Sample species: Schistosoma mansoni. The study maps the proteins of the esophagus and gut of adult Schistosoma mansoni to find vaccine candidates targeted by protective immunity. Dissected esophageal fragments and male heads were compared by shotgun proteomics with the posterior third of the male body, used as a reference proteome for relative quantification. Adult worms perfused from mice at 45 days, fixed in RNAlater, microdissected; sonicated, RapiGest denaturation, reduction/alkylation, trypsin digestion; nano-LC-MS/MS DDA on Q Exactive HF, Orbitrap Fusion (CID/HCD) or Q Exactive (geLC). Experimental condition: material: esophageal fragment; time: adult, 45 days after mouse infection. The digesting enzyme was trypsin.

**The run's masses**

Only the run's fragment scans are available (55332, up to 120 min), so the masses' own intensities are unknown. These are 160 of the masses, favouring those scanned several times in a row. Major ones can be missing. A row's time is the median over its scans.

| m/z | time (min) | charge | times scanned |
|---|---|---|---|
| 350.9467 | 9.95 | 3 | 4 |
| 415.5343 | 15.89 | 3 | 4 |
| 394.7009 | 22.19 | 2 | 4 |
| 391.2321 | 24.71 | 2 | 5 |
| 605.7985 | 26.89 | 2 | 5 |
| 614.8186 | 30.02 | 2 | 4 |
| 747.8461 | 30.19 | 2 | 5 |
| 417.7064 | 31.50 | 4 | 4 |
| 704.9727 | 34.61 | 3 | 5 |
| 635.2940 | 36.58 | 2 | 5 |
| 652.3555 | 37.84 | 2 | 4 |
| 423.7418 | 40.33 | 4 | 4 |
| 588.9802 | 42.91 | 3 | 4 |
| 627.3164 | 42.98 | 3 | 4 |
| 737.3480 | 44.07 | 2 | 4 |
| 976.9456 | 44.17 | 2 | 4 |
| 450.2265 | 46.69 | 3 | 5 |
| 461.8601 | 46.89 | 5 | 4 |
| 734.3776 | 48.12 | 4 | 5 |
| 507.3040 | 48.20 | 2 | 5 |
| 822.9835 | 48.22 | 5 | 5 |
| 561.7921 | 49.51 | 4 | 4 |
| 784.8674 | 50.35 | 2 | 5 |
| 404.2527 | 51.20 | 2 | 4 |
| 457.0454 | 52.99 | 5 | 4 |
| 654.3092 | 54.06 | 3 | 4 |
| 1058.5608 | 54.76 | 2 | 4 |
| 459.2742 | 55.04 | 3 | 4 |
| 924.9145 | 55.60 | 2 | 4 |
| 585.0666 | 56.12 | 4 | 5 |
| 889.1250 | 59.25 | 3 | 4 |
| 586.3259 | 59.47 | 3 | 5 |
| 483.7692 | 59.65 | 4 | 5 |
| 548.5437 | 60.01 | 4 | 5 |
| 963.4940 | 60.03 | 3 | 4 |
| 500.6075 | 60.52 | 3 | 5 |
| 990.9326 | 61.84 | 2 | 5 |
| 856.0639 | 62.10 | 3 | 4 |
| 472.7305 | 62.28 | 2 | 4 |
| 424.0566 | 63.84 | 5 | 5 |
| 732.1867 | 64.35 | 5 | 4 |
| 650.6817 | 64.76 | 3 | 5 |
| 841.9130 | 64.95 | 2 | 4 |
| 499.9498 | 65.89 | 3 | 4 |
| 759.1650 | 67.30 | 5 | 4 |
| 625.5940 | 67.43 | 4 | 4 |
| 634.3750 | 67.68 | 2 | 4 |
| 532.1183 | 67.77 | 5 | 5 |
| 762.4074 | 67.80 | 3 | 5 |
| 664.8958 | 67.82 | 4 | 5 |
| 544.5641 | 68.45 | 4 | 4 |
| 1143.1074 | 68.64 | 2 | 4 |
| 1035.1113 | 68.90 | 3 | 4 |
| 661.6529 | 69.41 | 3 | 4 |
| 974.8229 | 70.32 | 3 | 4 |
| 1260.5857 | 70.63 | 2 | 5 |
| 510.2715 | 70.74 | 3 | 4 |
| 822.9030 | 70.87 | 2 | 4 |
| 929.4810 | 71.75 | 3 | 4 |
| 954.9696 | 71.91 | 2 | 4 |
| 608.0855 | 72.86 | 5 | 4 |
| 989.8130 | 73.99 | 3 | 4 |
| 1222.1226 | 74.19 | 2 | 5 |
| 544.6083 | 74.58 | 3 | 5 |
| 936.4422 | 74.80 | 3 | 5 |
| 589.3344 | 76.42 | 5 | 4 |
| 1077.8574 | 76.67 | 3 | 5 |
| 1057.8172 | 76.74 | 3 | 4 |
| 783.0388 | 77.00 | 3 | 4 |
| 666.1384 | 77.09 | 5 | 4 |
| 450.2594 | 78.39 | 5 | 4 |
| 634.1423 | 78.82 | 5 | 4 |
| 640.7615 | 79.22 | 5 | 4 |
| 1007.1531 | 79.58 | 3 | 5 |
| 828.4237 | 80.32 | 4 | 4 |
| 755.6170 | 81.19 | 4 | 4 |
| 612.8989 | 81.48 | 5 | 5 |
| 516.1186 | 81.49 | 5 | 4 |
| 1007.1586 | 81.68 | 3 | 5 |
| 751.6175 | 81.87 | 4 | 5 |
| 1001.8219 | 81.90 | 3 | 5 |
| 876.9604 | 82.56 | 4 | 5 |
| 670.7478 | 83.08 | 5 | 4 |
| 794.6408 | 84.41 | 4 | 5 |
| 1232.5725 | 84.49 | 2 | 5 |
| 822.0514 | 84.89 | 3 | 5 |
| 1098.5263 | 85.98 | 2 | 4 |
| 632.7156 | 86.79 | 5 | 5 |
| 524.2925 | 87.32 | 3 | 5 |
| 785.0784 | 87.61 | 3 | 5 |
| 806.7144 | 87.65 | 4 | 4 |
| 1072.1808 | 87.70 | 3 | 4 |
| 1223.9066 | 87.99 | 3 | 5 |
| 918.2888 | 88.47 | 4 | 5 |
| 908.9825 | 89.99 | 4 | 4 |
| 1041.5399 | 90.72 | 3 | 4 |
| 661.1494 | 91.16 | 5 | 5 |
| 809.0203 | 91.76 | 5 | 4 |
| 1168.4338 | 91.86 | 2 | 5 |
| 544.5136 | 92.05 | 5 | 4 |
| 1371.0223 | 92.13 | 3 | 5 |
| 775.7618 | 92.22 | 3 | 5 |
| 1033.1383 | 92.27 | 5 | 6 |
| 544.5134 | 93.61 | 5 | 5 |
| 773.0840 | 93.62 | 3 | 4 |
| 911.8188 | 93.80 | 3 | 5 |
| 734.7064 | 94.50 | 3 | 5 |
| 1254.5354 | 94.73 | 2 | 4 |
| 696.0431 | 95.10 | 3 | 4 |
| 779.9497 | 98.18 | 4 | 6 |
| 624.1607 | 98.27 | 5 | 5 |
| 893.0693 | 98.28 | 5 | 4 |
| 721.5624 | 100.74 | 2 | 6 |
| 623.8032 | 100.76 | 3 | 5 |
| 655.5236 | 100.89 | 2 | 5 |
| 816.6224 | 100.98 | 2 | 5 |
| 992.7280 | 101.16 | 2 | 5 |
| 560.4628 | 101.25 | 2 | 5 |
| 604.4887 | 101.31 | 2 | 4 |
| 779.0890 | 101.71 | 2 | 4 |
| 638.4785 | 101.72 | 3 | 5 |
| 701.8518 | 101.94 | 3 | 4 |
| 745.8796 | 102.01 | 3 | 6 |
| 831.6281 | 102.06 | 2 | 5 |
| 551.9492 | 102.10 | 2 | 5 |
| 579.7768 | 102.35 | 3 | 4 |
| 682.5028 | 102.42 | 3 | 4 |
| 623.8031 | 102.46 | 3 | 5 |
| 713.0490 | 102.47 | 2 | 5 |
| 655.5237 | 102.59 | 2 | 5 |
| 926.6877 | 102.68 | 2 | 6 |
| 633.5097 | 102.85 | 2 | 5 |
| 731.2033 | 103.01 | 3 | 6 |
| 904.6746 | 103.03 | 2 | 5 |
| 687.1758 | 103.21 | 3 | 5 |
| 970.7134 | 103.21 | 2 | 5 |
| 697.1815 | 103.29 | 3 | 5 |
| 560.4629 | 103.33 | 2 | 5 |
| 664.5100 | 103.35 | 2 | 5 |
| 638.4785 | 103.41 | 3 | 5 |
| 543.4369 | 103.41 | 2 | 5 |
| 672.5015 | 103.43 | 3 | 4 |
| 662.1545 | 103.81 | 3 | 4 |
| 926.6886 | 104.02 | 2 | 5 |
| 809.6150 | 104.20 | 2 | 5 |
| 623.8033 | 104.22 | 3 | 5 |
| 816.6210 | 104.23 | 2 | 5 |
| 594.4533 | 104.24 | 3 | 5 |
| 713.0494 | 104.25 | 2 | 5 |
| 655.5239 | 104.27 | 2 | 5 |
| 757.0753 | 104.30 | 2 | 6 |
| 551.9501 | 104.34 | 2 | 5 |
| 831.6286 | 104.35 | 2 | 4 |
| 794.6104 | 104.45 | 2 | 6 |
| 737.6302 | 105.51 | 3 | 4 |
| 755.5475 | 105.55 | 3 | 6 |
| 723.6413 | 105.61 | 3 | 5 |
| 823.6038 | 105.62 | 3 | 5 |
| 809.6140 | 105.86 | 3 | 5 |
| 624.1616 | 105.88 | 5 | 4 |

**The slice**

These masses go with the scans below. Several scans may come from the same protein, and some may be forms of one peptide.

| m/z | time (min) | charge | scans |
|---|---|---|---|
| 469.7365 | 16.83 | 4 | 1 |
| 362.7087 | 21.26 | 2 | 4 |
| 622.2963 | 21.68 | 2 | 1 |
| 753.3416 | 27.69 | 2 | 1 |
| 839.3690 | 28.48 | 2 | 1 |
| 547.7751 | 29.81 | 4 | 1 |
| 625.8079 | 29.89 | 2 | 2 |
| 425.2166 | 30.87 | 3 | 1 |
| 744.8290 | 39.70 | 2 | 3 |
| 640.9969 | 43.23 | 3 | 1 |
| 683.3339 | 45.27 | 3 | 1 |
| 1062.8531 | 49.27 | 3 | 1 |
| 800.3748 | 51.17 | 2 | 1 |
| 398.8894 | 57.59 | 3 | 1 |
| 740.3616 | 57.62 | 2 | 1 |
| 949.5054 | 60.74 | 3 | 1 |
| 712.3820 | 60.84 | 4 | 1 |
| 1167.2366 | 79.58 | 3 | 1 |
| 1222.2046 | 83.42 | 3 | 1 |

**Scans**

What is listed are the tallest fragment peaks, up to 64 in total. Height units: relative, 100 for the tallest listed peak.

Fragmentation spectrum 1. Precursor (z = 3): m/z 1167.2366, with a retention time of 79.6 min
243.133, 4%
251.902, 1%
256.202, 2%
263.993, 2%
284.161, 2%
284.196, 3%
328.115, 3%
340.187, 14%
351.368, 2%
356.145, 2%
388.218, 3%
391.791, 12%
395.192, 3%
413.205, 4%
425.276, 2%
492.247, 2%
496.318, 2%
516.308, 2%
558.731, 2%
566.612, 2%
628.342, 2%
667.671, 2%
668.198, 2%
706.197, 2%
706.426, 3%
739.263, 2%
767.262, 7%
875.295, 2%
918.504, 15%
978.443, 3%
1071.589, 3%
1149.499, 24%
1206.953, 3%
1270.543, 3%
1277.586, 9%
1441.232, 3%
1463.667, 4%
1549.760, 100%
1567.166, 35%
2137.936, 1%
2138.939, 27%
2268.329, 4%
Candidate: LETSLFFAPELLPSEQFSWKPNFGGEC(cam)PGSK
Certainty: toss-up, 60%
From: Ubiquitin associated protein 2 (A0A5K4F6F3), if the peptide is right
What each peak is: 243.13 [b2], 340.19 [int(PEL)], 388.22 [y4], 413.21 [b4-H2O], 1149.50 [y11], 1277.59 [y12], 1463.67 [y13], 2138.94 [y19]

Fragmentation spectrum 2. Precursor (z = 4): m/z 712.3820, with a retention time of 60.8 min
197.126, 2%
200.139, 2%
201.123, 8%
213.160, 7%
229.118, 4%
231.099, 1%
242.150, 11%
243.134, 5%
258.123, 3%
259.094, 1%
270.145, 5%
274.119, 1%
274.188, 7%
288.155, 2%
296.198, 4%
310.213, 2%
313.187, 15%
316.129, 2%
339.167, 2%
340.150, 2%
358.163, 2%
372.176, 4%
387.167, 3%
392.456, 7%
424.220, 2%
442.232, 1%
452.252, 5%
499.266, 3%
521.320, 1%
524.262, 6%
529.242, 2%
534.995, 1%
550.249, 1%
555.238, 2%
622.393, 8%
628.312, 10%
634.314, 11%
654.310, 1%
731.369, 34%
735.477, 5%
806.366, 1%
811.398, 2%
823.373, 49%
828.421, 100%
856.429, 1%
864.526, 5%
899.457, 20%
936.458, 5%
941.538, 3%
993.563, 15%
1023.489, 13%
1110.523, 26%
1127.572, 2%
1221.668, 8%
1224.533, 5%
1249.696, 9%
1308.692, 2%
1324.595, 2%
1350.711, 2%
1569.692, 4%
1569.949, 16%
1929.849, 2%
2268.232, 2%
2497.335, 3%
Candidate: AAVAWEPSKPLVIEEVEVAPPSSGEVR
Certainty: very likely, 90%
From: S-(hydroxymethyl)glutathione dehydrogenase (G4VR32)
What each peak is: 201.12 [int(EV-CO)], 213.16 [int(LV)], 229.12 [int(EV)], 231.10 [int(EE-CO)], 242.15 [b3], 243.13 [int(IE)], 258.12 [int(AW)], 259.09 [int(EE)], 274.19 [y2], 310.21 [int(PLV)], 313.19 [b4], 316.13 [int(WE)], 340.15 [int(EEV-H2O)], 358.16 [int(EEV)], 372.18 [int(IEE)], 387.17 [int(AWE)], 442.23 [int(EPSK)], 499.27 [b5], 555.24 [int(PPSSGE)], 622.39 [int(PSKPLV)], 628.31 [b6], 634.31 [y6], 731.37 [y7], 811.40 [y8-NH3], 828.42 [y8], 899.46 [y9], 1127.57 [y11], 1249.70 [b12]

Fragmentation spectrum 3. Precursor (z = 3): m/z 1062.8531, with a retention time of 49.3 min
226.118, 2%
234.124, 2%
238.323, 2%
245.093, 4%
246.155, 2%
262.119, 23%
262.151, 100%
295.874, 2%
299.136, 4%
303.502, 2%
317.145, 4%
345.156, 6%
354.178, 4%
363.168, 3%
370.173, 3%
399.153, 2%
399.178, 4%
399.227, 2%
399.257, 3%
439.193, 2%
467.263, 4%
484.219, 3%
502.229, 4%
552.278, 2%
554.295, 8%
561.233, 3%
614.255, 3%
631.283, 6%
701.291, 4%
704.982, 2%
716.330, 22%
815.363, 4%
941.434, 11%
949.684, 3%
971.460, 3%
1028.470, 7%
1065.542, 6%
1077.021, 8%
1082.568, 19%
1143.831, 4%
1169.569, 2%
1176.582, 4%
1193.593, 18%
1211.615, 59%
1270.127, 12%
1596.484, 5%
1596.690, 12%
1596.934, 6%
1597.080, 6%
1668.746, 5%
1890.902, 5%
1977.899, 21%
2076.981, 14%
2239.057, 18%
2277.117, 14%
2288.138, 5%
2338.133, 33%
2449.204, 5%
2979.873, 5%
Candidate: FNTNTASIVSPQQISSNADEPLRPQNDSR
Certainty: very likely, 90%
From: Ubiquitin associated protein 2 (A0A5K4F6F3)
What each peak is: 226.12 [int(PQ)], 234.12 [a2], 245.09 [b2-NH3], 262.12 [b2], 262.15 [y2], 299.14 [int(TNT-H2O)], 317.15 [int(TNT)], 345.16 [b3-H2O], 354.18 [int(PQQ)], 363.17 [b3], 467.26 [int(PQQI)], 554.30 [int(PQQIS)], 561.23 [b5-NH3], 631.28 [b6-H2O], 716.33 [y6], 1065.54 [y9-NH3], 1082.57 [y9], 1169.57 [y21^2+], 1193.59 [y10-H2O], 1211.62 [y10], 1668.75 [y15-NH3], 2239.06 [y20], 2338.13 [y21]

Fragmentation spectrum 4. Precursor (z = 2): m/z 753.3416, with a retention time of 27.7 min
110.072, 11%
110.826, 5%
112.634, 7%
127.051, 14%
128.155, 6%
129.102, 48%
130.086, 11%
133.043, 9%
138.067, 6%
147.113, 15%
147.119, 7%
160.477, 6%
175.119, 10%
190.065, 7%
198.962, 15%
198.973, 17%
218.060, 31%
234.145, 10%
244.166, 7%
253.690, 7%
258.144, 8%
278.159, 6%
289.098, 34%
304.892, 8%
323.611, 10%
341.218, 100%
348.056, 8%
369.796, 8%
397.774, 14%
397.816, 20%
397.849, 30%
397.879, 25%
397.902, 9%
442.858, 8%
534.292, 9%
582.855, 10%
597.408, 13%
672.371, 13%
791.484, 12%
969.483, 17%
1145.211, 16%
Candidate: C(cam)GATEEWHTTVSK
Certainty: very likely, 90%
From: Ubiquitin associated protein 2 (A0A5K4F6F3)
What each peak is: 110.07 [immonium H], 129.10 [y1-H2O], 130.09 [y1-NH3], 133.04 [a1], 147.11 [y1], 190.07 [a2], 218.06 [b2], 234.15 [y2], 289.10 [b3], 672.37 [y6], 969.48 [y8-H2O]

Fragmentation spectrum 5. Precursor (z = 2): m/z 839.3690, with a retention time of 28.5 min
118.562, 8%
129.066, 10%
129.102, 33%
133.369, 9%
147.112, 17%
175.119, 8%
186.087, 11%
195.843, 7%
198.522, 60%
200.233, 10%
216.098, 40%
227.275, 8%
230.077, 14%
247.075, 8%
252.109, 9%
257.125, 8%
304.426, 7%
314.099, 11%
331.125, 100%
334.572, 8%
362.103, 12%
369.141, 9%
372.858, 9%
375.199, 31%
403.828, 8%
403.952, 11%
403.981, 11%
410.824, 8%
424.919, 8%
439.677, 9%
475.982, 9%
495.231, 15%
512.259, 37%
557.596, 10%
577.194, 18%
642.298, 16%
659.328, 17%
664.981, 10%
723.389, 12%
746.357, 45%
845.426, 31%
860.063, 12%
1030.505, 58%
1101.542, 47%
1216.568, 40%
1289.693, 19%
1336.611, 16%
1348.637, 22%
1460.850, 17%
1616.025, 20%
Candidate: TNDMDAGQVSFHNNK
Certainty: near certain, 99%
From: Coiled-coil domain-containing protein 25 (A0A3Q0KDR2)
What each peak is: 129.07 [int(AG)], 129.10 [y1-H2O], 147.11 [y1], 186.09 [int(GQ)], 216.10 [b2], 230.08 [int(ND)], 247.08 [int(DM)], 252.11 [int(HN)], 257.13 [int(AGQ)], 314.10 [b3-NH3], 331.13 [b3], 362.10 [int(DMD)], 375.20 [y3], 495.23 [y4-NH3], 512.26 [y4], 577.19 [b5], 642.30 [y5-NH3], 659.33 [y5], 746.36 [y6], 845.43 [y7], 1030.51 [y9], 1101.54 [y10], 1216.57 [y11]

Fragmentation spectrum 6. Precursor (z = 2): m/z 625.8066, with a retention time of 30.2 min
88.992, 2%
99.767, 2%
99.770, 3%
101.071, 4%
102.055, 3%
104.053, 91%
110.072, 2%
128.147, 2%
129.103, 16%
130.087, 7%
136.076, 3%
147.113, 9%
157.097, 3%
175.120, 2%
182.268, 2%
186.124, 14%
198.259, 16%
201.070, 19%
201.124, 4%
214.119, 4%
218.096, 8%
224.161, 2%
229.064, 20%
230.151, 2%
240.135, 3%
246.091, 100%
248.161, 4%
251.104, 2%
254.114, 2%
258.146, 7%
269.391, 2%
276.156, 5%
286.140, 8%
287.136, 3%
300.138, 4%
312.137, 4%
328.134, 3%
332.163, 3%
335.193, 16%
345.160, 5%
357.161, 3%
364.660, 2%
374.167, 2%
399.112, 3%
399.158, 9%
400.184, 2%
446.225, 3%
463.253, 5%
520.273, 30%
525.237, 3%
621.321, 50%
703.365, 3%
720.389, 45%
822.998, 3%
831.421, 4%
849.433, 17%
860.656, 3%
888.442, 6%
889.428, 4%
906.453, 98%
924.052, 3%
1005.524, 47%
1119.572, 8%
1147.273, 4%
Candidate: MNVGEVTGQSTK
Certainty: near certain, 99%
From: Ubiquitin associated protein 2 (A0A5K4F6F3)
What each peak is: 101.07 [immonium Q], 102.06 [immonium E], 104.05 [immonium M], 129.10 [y1-H2O], 130.09 [y1-NH3], 147.11 [y1], 157.10 [int(VG)], 186.12 [int(NV-CO)], 201.12 [int(VT)], 214.12 [int(NV)], 218.10 [a2], 229.06 [b2-NH3], 230.15 [y2-H2O], 240.14 [int(VTG-H2O)], 246.09 [b2], 248.16 [y2], 258.15 [int(VTG)], 286.14 [int(VGE)], 287.14 [int(TGQ)], 328.13 [b3-NH3], 335.19 [y3], 345.16 [b3], 374.17 [int(TGQS)], 400.18 [int(NVGE)], 446.23 [y4-NH3], 463.25 [y4], 520.27 [y5], 621.32 [y6], 703.37 [y7-NH3], 720.39 [y7], 831.42 [y8-H2O], 849.43 [y8], 888.44 [y9-H2O], 889.43 [y9-NH3], 906.45 [y9], 1005.52 [y10], 1119.57 [y11]

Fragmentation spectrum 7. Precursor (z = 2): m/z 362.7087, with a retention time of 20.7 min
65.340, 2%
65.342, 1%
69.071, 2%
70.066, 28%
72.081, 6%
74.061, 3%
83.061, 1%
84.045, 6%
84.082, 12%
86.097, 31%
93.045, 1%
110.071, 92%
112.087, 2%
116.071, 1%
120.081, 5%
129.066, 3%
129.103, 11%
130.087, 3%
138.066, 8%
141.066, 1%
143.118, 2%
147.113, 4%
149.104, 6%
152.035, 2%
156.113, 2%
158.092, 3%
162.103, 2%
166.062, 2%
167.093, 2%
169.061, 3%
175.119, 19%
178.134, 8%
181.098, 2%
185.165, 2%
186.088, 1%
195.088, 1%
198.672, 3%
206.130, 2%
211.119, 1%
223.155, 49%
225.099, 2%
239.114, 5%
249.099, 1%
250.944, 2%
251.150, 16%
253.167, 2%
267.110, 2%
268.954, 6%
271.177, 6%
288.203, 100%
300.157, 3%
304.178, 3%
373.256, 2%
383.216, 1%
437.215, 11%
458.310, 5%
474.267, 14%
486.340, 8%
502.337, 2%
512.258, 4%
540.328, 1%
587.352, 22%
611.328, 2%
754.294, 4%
Candidate: unidentified

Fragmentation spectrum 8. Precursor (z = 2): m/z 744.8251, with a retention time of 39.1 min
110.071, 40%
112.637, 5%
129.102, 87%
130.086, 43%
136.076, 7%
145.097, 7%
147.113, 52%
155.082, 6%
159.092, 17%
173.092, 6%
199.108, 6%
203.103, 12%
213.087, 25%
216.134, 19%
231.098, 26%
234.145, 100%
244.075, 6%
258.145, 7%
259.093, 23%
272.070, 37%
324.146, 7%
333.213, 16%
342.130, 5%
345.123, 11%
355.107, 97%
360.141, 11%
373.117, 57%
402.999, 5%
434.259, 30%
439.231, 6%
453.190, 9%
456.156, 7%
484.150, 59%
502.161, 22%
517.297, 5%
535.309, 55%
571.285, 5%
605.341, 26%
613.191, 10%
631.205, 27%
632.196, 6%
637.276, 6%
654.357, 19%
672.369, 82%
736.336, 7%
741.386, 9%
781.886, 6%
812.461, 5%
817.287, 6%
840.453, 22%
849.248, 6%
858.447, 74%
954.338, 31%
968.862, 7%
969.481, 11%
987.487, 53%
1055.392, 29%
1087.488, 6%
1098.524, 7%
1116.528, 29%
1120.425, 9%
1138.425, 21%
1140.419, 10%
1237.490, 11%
Relative to scan 4, the neutral mass is about 17.03 Da lighter. Recurring here: scan 4's y1, y2 and y6. Shifted by that mass: scan 4's b3 to 272.07.
Candidate: C(pyrocam)GATEEWHTTVSK
Certainty: likely, 70%
From: Ubiquitin associated protein 2 (A0A5K4F6F3), if the peptide is right
What each peak is: 110.07 [immonium H], 129.10 [y1-H2O], 130.09 [y1-NH3], 145.10 [int(AT-CO)], 147.11 [y1], 155.08 [int(AT-H2O)], 159.09 [immonium W], 173.09 [int(AT)], 203.10 [int(TT)], 213.09 [int(TE-H2O)], 216.13 [y2-H2O], 231.10 [int(TE)], 234.15 [y2], 244.08 [a3], 259.09 [int(EE)], 272.07 [b3], 324.15 [int(WH)], 333.21 [y3], 342.13 [int(TEE-H2O)], 345.12 [a4], 355.11 [b4-H2O], 360.14 [int(TEE)], 373.12 [b4], 434.26 [y4], 439.23 [int(HTTV)], 453.19 [int(EWH)], 484.15 [b5-H2O], 502.16 [b5], 517.30 [y5-H2O], 535.31 [y5], 613.19 [b6-H2O], 631.21 [b6], 654.36 [y6-H2O], 672.37 [y6], 817.29 [b7], 858.45 [y7], 954.34 [b8], 969.48 [y8-H2O], 987.49 [y8], 1055.39 [b9], 1098.52 [y9-H2O], 1116.53 [y9], 1138.43 [b10-H2O], 1237.49 [b11-H2O]

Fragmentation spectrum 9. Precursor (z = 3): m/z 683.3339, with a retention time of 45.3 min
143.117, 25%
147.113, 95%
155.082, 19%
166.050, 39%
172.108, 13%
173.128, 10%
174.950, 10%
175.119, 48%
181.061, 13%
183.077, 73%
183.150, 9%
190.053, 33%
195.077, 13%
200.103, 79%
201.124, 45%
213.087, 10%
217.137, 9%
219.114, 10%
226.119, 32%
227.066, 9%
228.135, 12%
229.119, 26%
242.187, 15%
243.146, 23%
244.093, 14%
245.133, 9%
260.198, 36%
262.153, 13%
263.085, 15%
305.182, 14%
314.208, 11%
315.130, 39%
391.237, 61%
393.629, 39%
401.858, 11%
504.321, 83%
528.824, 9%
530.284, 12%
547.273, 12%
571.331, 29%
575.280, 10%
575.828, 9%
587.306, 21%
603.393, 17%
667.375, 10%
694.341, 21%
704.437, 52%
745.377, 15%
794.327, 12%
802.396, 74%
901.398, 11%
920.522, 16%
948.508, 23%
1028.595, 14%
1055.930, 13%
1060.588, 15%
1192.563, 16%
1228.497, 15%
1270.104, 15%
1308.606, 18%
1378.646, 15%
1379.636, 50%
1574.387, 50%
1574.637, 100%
Candidate: AQDLNKADDEDETVLMIK
Certainty: near certain, 99%
From: NFU1 iron-sulfur cluster scaffold homolog, mitochondrial (A0A3Q0KTK2)
What each peak is: 147.11 [y1], 172.11 [a2], 183.08 [b2-NH3], 200.10 [b2], 242.19 [y2-H2O], 260.20 [y2], 314.21 [int(TVL)], 315.13 [b3], 391.24 [y3], 504.32 [y4], 603.39 [y5], 704.44 [y6], 948.51 [y8], 1378.65 [y12]

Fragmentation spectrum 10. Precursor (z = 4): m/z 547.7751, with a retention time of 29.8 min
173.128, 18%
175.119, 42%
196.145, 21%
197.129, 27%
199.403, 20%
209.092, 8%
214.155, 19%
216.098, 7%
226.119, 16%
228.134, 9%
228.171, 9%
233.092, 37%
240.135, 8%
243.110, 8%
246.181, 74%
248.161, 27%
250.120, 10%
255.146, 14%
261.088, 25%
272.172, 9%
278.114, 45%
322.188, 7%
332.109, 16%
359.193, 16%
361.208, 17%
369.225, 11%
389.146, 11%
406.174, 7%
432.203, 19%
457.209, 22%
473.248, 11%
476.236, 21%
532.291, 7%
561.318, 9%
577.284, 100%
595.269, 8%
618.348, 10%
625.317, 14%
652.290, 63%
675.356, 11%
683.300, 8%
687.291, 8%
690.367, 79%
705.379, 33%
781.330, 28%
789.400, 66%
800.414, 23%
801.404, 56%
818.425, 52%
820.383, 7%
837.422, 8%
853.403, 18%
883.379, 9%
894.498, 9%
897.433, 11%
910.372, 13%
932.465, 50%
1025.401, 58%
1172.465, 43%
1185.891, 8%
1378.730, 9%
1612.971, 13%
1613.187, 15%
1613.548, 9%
Candidate: no confident match

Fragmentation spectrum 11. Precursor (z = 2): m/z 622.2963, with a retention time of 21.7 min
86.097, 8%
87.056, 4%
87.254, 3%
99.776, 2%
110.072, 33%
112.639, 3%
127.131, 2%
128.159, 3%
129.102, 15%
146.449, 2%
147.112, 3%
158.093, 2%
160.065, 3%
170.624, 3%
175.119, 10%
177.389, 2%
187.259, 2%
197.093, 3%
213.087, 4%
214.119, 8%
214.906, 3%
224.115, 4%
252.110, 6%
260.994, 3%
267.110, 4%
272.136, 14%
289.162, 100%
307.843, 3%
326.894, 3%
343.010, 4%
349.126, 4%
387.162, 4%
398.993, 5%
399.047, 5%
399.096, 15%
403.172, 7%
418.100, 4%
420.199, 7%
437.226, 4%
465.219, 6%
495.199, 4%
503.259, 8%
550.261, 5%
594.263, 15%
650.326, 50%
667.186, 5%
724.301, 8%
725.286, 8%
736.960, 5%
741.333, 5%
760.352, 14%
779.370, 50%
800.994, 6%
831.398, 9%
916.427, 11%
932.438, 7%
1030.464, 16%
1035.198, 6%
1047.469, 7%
Candidate: VNNHEFVDNR
Certainty: near certain, 99%
From: Ubiquitin associated protein 2 (A0A5K4F6F3)
What each peak is: 87.06 [immonium N], 110.07 [immonium H], 158.09 [y1-NH3], 175.12 [y1], 197.09 [b2-NH3], 214.12 [b2], 224.12 [int(NH-CO)], 252.11 [int(NH)], 267.11 [int(HE)], 272.14 [y2-NH3], 289.16 [y2], 387.16 [y3-NH3], 437.23 [a4], 465.22 [b4], 503.26 [y4], 594.26 [b5], 650.33 [y5], 724.30 [b6-NH3], 741.33 [b6], 779.37 [y6], 916.43 [y7], 1030.46 [y8]

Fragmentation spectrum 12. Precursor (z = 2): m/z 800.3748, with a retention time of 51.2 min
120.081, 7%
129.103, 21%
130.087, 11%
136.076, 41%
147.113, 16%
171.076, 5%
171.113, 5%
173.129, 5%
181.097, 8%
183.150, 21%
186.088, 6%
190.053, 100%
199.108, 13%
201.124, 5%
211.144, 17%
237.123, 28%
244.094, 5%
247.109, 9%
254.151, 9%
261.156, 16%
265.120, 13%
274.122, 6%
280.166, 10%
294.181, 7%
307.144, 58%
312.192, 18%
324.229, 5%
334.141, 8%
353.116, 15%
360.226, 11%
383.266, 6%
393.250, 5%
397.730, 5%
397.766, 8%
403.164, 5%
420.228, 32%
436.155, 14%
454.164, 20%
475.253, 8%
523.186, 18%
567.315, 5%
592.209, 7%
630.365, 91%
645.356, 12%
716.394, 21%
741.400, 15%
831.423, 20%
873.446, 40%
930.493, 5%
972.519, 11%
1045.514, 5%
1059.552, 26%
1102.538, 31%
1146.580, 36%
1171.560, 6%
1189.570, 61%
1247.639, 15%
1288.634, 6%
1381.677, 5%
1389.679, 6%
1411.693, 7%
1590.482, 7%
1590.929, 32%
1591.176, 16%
Candidate: (ac)-M(ox)YTSSVNEPIIC(cam)K
Certainty: near certain, 99%
From: S-(hydroxymethyl)glutathione dehydrogenase (G4VR32)
What each peak is: 129.10 [y1-H2O], 130.09 [y1-NH3], 136.08 [immonium Y], 147.11 [y1], 190.05 [b1], 237.12 [int(YT-CO)], 244.09 [int(NE)], 247.11 [int(YT-H2O)], 265.12 [int(YT)], 274.12 [int(IC(cam))], 307.14 [y2], 324.23 [int(PII)], 353.12 [b2], 420.23 [y3], 436.16 [b3-H2O], 454.16 [b3], 523.19 [b4-H2O], 630.37 [y5], 741.40 [y6-H2O], 873.45 [y7], 972.52 [y8], 1059.55 [y9], 1146.58 [y10], 1247.64 [y11]
Another precursor seems to contribute: LPTVSGDVDAGLDVGGK/2 at m/z 800.42, with 211.14 [b2], 261.16 [y3], 312.19 [b3], 360.23 [y4], 475.25 [y5], 645.36 [y7], 716.39 [y8], 831.42 [y9], 930.49 [y10], 1045.51 [y11], 1102.54 [y12], 1189.57 [y13], 1288.63 [y14], 1389.68 [y15]

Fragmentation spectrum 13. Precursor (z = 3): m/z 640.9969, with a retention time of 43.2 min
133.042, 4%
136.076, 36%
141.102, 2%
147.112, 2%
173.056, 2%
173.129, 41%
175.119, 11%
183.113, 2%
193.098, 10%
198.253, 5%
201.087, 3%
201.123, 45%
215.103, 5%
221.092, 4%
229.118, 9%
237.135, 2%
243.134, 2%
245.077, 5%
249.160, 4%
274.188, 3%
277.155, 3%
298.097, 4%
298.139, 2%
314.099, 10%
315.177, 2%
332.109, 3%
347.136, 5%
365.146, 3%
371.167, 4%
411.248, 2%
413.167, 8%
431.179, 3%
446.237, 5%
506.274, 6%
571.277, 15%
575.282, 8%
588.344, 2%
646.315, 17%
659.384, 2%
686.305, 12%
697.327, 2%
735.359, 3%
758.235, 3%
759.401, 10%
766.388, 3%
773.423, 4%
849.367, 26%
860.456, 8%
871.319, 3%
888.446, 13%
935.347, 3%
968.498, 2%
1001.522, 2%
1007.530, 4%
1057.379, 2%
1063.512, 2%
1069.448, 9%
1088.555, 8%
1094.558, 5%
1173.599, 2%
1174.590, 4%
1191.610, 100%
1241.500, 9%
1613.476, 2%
Candidate: SIVDESVPSFSNASTRPK
Certainty: near certain, 99%
From: Pseudouridylate synthase 1 homolog (G4M149)
What each peak is: 147.11 [y1], 173.13 [a2], 183.11 [b2-H2O], 201.12 [b2], 215.10 [int(VD)], 245.08 [int(DE)], 314.10 [int(DES-H2O)], 332.11 [int(DES)], 431.18 [int(VDES)], 588.34 [y5], 659.38 [y6], 773.42 [y7], 860.46 [y8], 1007.53 [y9], 1094.56 [y10], 1173.60 [y11-H2O], 1174.59 [y11-NH3], 1191.61 [y11]

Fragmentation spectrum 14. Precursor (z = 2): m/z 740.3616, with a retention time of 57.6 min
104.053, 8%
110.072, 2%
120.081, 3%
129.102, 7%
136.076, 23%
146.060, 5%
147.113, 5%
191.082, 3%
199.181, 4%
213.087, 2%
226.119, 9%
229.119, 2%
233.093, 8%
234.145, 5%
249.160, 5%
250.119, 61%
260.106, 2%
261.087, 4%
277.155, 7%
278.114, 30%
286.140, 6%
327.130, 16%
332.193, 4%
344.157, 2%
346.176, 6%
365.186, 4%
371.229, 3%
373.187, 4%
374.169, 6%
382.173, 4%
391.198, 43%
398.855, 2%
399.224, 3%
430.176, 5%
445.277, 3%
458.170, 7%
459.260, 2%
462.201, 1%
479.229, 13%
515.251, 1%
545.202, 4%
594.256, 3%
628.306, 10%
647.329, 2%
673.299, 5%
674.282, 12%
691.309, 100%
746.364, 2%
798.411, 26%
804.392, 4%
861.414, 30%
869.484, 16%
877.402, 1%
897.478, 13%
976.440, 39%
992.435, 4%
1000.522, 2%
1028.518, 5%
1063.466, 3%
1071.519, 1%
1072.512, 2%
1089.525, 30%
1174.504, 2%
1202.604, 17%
Candidate: NYLLDGLPDNMSK
Certainty: near certain, 99%
From: Ubiquitin associated protein 2 (A0A5K4F6F3)
What each peak is: 104.05 [immonium M], 129.10 [y1-H2O], 136.08 [immonium Y], 147.11 [y1], 213.09 [int(PD)], 229.12 [int(LD)], 234.15 [y2], 249.16 [int(YL-CO)], 250.12 [a2], 260.11 [b2-H2O], 261.09 [b2-NH3], 277.16 [int(YL)], 278.11 [b2], 286.14 [int(LDG)], 327.13 [int(PDN)], 365.19 [y3], 373.19 [b3-H2O], 374.17 [b3-NH3], 391.20 [b3], 399.22 [int(LLDG)], 458.17 [int(PDNM)], 462.20 [y4-NH3], 479.23 [y4], 545.20 [int(PDNMS)], 594.26 [y5], 673.30 [y6-H2O], 674.28 [y6-NH3], 691.31 [y6], 804.39 [y7], 861.41 [y8], 976.44 [y9], 1071.52 [y10-H2O], 1089.53 [y10], 1202.60 [y11]

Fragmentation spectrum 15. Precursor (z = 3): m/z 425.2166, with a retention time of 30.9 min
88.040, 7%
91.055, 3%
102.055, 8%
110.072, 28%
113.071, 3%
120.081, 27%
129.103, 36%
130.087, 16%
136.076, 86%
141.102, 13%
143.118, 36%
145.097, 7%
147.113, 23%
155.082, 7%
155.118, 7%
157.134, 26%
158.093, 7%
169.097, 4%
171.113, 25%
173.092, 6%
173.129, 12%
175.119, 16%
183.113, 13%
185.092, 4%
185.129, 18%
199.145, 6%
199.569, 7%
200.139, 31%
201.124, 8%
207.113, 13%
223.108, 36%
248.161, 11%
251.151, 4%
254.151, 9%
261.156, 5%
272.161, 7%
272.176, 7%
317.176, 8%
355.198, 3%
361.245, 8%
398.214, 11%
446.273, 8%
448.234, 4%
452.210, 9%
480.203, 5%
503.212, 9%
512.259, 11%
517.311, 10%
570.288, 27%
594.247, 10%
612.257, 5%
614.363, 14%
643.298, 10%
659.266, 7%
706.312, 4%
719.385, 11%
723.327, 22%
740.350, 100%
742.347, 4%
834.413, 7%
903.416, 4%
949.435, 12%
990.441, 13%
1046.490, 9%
Candidate: VALSYPMNHNK
Certainty: near certain, 99%
From: Ubiquitin associated protein 2 (A0A5K4F6F3)
What each peak is: 110.07 [immonium H], 129.10 [y1-H2O], 130.09 [y1-NH3], 136.08 [immonium Y], 143.12 [a2], 147.11 [y1], 157.13 [int(AL-CO)], 171.11 [b2], 173.13 [int(LS-CO)], 183.11 [int(LS-H2O)], 185.13 [int(AL)], 201.12 [int(LS)], 254.15 [int(ALS-H2O)], 261.16 [y2], 272.16 [int(ALS)], 398.21 [y3], 452.21 [y7^2+], 480.20 [int(PMNH)], 512.26 [y4], 594.25 [int(PMNHN)], 643.30 [y5], 723.33 [y6-NH3], 740.35 [y6], 903.42 [y7], 990.44 [y8]

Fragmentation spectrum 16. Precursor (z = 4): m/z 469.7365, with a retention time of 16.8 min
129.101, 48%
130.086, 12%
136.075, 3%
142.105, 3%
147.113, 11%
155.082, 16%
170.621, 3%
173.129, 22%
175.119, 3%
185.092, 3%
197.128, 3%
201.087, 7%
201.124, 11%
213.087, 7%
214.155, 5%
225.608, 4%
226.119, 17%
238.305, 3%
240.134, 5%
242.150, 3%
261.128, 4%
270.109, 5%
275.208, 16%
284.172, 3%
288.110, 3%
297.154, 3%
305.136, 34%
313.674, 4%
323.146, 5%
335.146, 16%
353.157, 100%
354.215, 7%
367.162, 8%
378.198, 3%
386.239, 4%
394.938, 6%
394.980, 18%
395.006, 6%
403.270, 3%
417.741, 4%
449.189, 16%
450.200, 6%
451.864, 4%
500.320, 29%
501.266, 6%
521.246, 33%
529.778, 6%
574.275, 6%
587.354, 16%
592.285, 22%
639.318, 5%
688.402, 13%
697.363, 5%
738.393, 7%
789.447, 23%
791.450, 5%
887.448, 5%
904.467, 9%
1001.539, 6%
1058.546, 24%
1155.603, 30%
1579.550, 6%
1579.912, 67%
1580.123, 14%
Candidate: HSQPAAEPGPDTTSPQKK
Certainty: near certain, 99%
From: Ubiquitin associated protein 2 (A0A5K4F6F3)
What each peak is: 129.10 [y1-H2O], 130.09 [y1-NH3], 147.11 [y1], 155.08 [int(PG)], 185.09 [int(SP)], 201.09 [int(AE)], 213.09 [int(PD)], 225.61 [b4^2+], 226.12 [int(QP)], 240.13 [int(PAA)], 242.15 [y4-NH3^2+], 261.13 [b5^2+], 270.11 [int(GPD)], 275.21 [y2], 297.15 [int(QPA)], 335.15 [b3-H2O], 353.16 [b3], 354.22 [int(PQK)], 367.16 [int(PGPD)], 386.24 [y3-NH3], 403.27 [y3], 500.32 [y4], 501.27 [y9^2+], 521.25 [b5], 529.78 [y10^2+], 574.28 [b6-H2O], 587.35 [y5], 592.29 [b6], 688.40 [y6], 789.45 [y7], 887.45 [y8-NH3], 904.47 [y8], 1001.54 [y9], 1058.55 [y10], 1155.60 [y11]

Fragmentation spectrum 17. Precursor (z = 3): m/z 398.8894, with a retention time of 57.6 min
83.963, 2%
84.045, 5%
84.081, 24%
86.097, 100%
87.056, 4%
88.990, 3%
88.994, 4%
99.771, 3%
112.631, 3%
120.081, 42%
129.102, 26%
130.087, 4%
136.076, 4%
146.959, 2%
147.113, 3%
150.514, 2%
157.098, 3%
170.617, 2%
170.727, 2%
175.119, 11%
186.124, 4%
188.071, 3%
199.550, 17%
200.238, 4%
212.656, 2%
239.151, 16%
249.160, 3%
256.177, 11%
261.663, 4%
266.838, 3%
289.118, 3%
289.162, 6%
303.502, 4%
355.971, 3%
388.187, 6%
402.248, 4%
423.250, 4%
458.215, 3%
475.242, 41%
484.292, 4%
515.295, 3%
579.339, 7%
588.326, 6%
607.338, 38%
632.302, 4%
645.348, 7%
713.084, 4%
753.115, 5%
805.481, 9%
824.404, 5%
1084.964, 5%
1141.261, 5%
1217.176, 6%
Candidate: VRFFGINRW
Certainty: near certain, 99%
From: ORM1-like protein 2 (A0A5K4FFK7)
What each peak is: 86.10 [immonium L/I], 87.06 [immonium N], 120.08 [b2-NH3^2+], 239.15 [b2-NH3], 256.18 [b2], 458.22 [y3-NH3], 475.24 [y3], 579.34 [a5], 588.33 [y4], 607.34 [b5], 645.35 [y5]

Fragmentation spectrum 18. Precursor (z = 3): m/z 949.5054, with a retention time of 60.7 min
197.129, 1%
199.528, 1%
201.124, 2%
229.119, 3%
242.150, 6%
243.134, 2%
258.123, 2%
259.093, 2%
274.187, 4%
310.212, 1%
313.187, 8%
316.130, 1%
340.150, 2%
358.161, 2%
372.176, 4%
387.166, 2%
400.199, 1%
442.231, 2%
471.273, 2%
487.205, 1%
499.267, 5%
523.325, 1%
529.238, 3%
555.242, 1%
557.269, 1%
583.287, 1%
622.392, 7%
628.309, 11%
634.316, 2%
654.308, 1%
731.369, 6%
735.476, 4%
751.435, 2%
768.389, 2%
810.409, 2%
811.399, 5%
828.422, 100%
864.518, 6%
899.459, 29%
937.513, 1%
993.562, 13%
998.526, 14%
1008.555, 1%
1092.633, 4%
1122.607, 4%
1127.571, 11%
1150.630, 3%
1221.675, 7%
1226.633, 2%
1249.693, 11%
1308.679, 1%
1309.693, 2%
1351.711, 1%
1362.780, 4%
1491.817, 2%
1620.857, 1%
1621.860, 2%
The same neutral mass as scan 2, in a different charge state and at about the same time. Shared peaks include that scan's b6, b12, y2, y6, y7, y8, y9 and y11.
Candidate: AAVAWEPSKPLVIEEVEVAPPSSGEVR
Certainty: near certain, 99%
From: S-(hydroxymethyl)glutathione dehydrogenase (G4VR32)
What each peak is: 201.12 [int(EV-CO)], 229.12 [int(EV)], 242.15 [b3], 243.13 [int(IE)], 258.12 [int(AW)], 259.09 [int(EE)], 274.19 [y2], 310.21 [int(PLV)], 313.19 [b4], 316.13 [int(WE)], 340.15 [int(EEV-H2O)], 358.16 [int(EEV)], 372.18 [int(IEE)], 387.17 [int(AWE)], 442.23 [int(EPSK)], 471.27 [a5], 487.21 [int(EEVE)], 499.27 [b5], 523.33 [int(PSKPL)], 555.24 [int(PPSSGE)], 622.39 [int(PSKPLV)], 628.31 [b6], 634.32 [y6], 731.37 [y7], 810.41 [y8-H2O], 811.40 [y8-NH3], 828.42 [y8], 899.46 [y9], 998.53 [y10], 1127.57 [y11], 1150.63 [b11], 1226.63 [y12], 1249.69 [b12], 1362.78 [b13], 1491.82 [b14], 1620.86 [b15], 1621.86 [b15 isotope]

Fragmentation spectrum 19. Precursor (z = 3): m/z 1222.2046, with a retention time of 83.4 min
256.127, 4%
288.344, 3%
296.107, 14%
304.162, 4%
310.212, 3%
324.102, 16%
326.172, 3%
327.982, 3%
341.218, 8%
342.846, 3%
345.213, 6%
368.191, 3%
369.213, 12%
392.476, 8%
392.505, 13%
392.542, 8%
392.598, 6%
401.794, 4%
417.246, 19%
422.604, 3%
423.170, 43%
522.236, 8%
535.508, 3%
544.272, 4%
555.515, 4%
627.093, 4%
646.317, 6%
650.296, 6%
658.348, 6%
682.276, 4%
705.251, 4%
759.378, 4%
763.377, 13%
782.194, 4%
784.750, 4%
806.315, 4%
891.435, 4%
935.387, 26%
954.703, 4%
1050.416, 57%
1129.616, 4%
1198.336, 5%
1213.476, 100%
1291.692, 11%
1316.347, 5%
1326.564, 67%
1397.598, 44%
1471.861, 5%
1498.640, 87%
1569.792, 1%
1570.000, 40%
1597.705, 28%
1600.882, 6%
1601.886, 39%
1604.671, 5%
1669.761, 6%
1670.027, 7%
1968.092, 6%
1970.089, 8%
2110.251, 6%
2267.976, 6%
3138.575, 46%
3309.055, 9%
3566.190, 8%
Candidate: C(cam)YVVQLQELTEC(cam)TEDQAVTALYDC(cam)ENDIER
Certainty: near certain, 99%
From: Ubiquitin associated protein 2 (A0A5K4F6F3)
What each peak is: 296.11 [a2], 304.16 [y2], 324.10 [b2], 341.22 [int(VQL)], 417.25 [y3], 423.17 [b3], 522.24 [b4], 646.32 [y5], 650.30 [b5], 763.38 [b6], 891.44 [b7], 935.39 [y7], 1050.42 [y8], 1213.48 [y9], 1326.56 [y10], 1397.60 [y11], 1498.64 [y12], 1597.71 [y13], 2267.98 [b19]

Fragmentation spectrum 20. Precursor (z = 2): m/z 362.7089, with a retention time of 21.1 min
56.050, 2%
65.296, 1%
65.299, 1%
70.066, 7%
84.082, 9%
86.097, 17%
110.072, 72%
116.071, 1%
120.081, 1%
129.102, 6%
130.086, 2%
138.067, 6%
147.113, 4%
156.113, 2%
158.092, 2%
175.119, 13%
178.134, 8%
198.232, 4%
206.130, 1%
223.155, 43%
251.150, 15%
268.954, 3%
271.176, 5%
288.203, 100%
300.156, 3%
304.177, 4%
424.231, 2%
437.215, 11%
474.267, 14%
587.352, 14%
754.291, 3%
Candidate: HVQAAAK
Certainty: long shot, 30%
From: Type IV secretion system protein VirB3 (A0A5K4F962), if the peptide is right
What each peak is: 84.08 [immonium K-NH3], 110.07 [immonium H], 129.10 [y1-H2O], 130.09 [y1-NH3], 147.11 [y1], 271.18 [y3-H2O], 587.35 [y6]

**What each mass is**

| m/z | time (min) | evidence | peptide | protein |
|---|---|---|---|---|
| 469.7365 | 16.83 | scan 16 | HSQPAAEPGPDTTSPQKK | Ubiquitin associated protein 2 (A0A5K4F6F3) |
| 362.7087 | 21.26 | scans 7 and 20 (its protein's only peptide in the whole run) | HVQAAAK (only a guess) | Type IV secretion system protein VirB3 (A0A5K4F962), if the peptide is right (rests on one peptide) |
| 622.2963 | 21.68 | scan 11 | VNNHEFVDNR | Ubiquitin associated protein 2 (A0A5K4F6F3) |
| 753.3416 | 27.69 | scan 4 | C(cam)GATEEWHTTVSK | Ubiquitin associated protein 2 (A0A5K4F6F3) |
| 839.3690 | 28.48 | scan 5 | TNDMDAGQVSFHNNK | Coiled-coil domain-containing protein 25 (A0A3Q0KDR2) |
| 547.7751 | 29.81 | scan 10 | unknown | - |
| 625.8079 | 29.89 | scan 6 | MNVGEVTGQSTK | Ubiquitin associated protein 2 (A0A5K4F6F3) |
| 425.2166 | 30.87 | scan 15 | VALSYPMNHNK | Ubiquitin associated protein 2 (A0A5K4F6F3) |
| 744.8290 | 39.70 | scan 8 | C(pyrocam)GATEEWHTTVSK (uncertain) | Ubiquitin associated protein 2 (A0A5K4F6F3), if the peptide is right |
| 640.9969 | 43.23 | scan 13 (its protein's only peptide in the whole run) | SIVDESVPSFSNASTRPK | Pseudouridylate synthase 1 homolog (G4M149) (rests on one peptide) |
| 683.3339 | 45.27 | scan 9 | AQDLNKADDEDETVLMIK | NFU1 iron-sulfur cluster scaffold homolog, mitochondrial (A0A3Q0KTK2) |
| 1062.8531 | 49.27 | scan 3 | FNTNTASIVSPQQISSNADEPLRPQNDSR | Ubiquitin associated protein 2 (A0A5K4F6F3) |
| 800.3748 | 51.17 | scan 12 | (ac)-M(ox)YTSSVNEPIIC(cam)K | S-(hydroxymethyl)glutathione dehydrogenase (G4VR32) |
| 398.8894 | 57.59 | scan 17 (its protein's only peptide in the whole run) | VRFFGINRW | ORM1-like protein 2 (A0A5K4FFK7) (rests on one peptide) |
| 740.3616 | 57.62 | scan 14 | NYLLDGLPDNMSK | Ubiquitin associated protein 2 (A0A5K4F6F3) |
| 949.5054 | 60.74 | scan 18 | AAVAWEPSKPLVIEEVEVAPPSSGEVR | S-(hydroxymethyl)glutathione dehydrogenase (G4VR32) |
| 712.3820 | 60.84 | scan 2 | AAVAWEPSKPLVIEEVEVAPPSSGEVR | S-(hydroxymethyl)glutathione dehydrogenase (G4VR32) |
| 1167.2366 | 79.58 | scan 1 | LETSLFFAPELLPSEQFSWKPNFGGEC(cam)PGSK (uncertain) | Ubiquitin associated protein 2 (A0A5K4F6F3), if the peptide is right |
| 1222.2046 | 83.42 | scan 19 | C(cam)YVVQLQELTEC(cam)TEDQAVTALYDC(cam)ENDIER | Ubiquitin associated protein 2 (A0A5K4F6F3) |

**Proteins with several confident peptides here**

- Scans 2, 12 and 18: 2 peptides of S-(hydroxymethyl)glutathione dehydrogenase (G4VR32). These scans cover residues 1-40 of its 381 residues.
- Scans 3, 4, 6, 11, 14, 15, 16 and 19: 8 peptides of Ubiquitin associated protein 2 (A0A5K4F6F3). These scans cover residues 14-23, 56-85, 96-108, 114-131, 348-376, 447-457 and 480-504 of its 905 residues. Scans 1 and 8 may belong here too.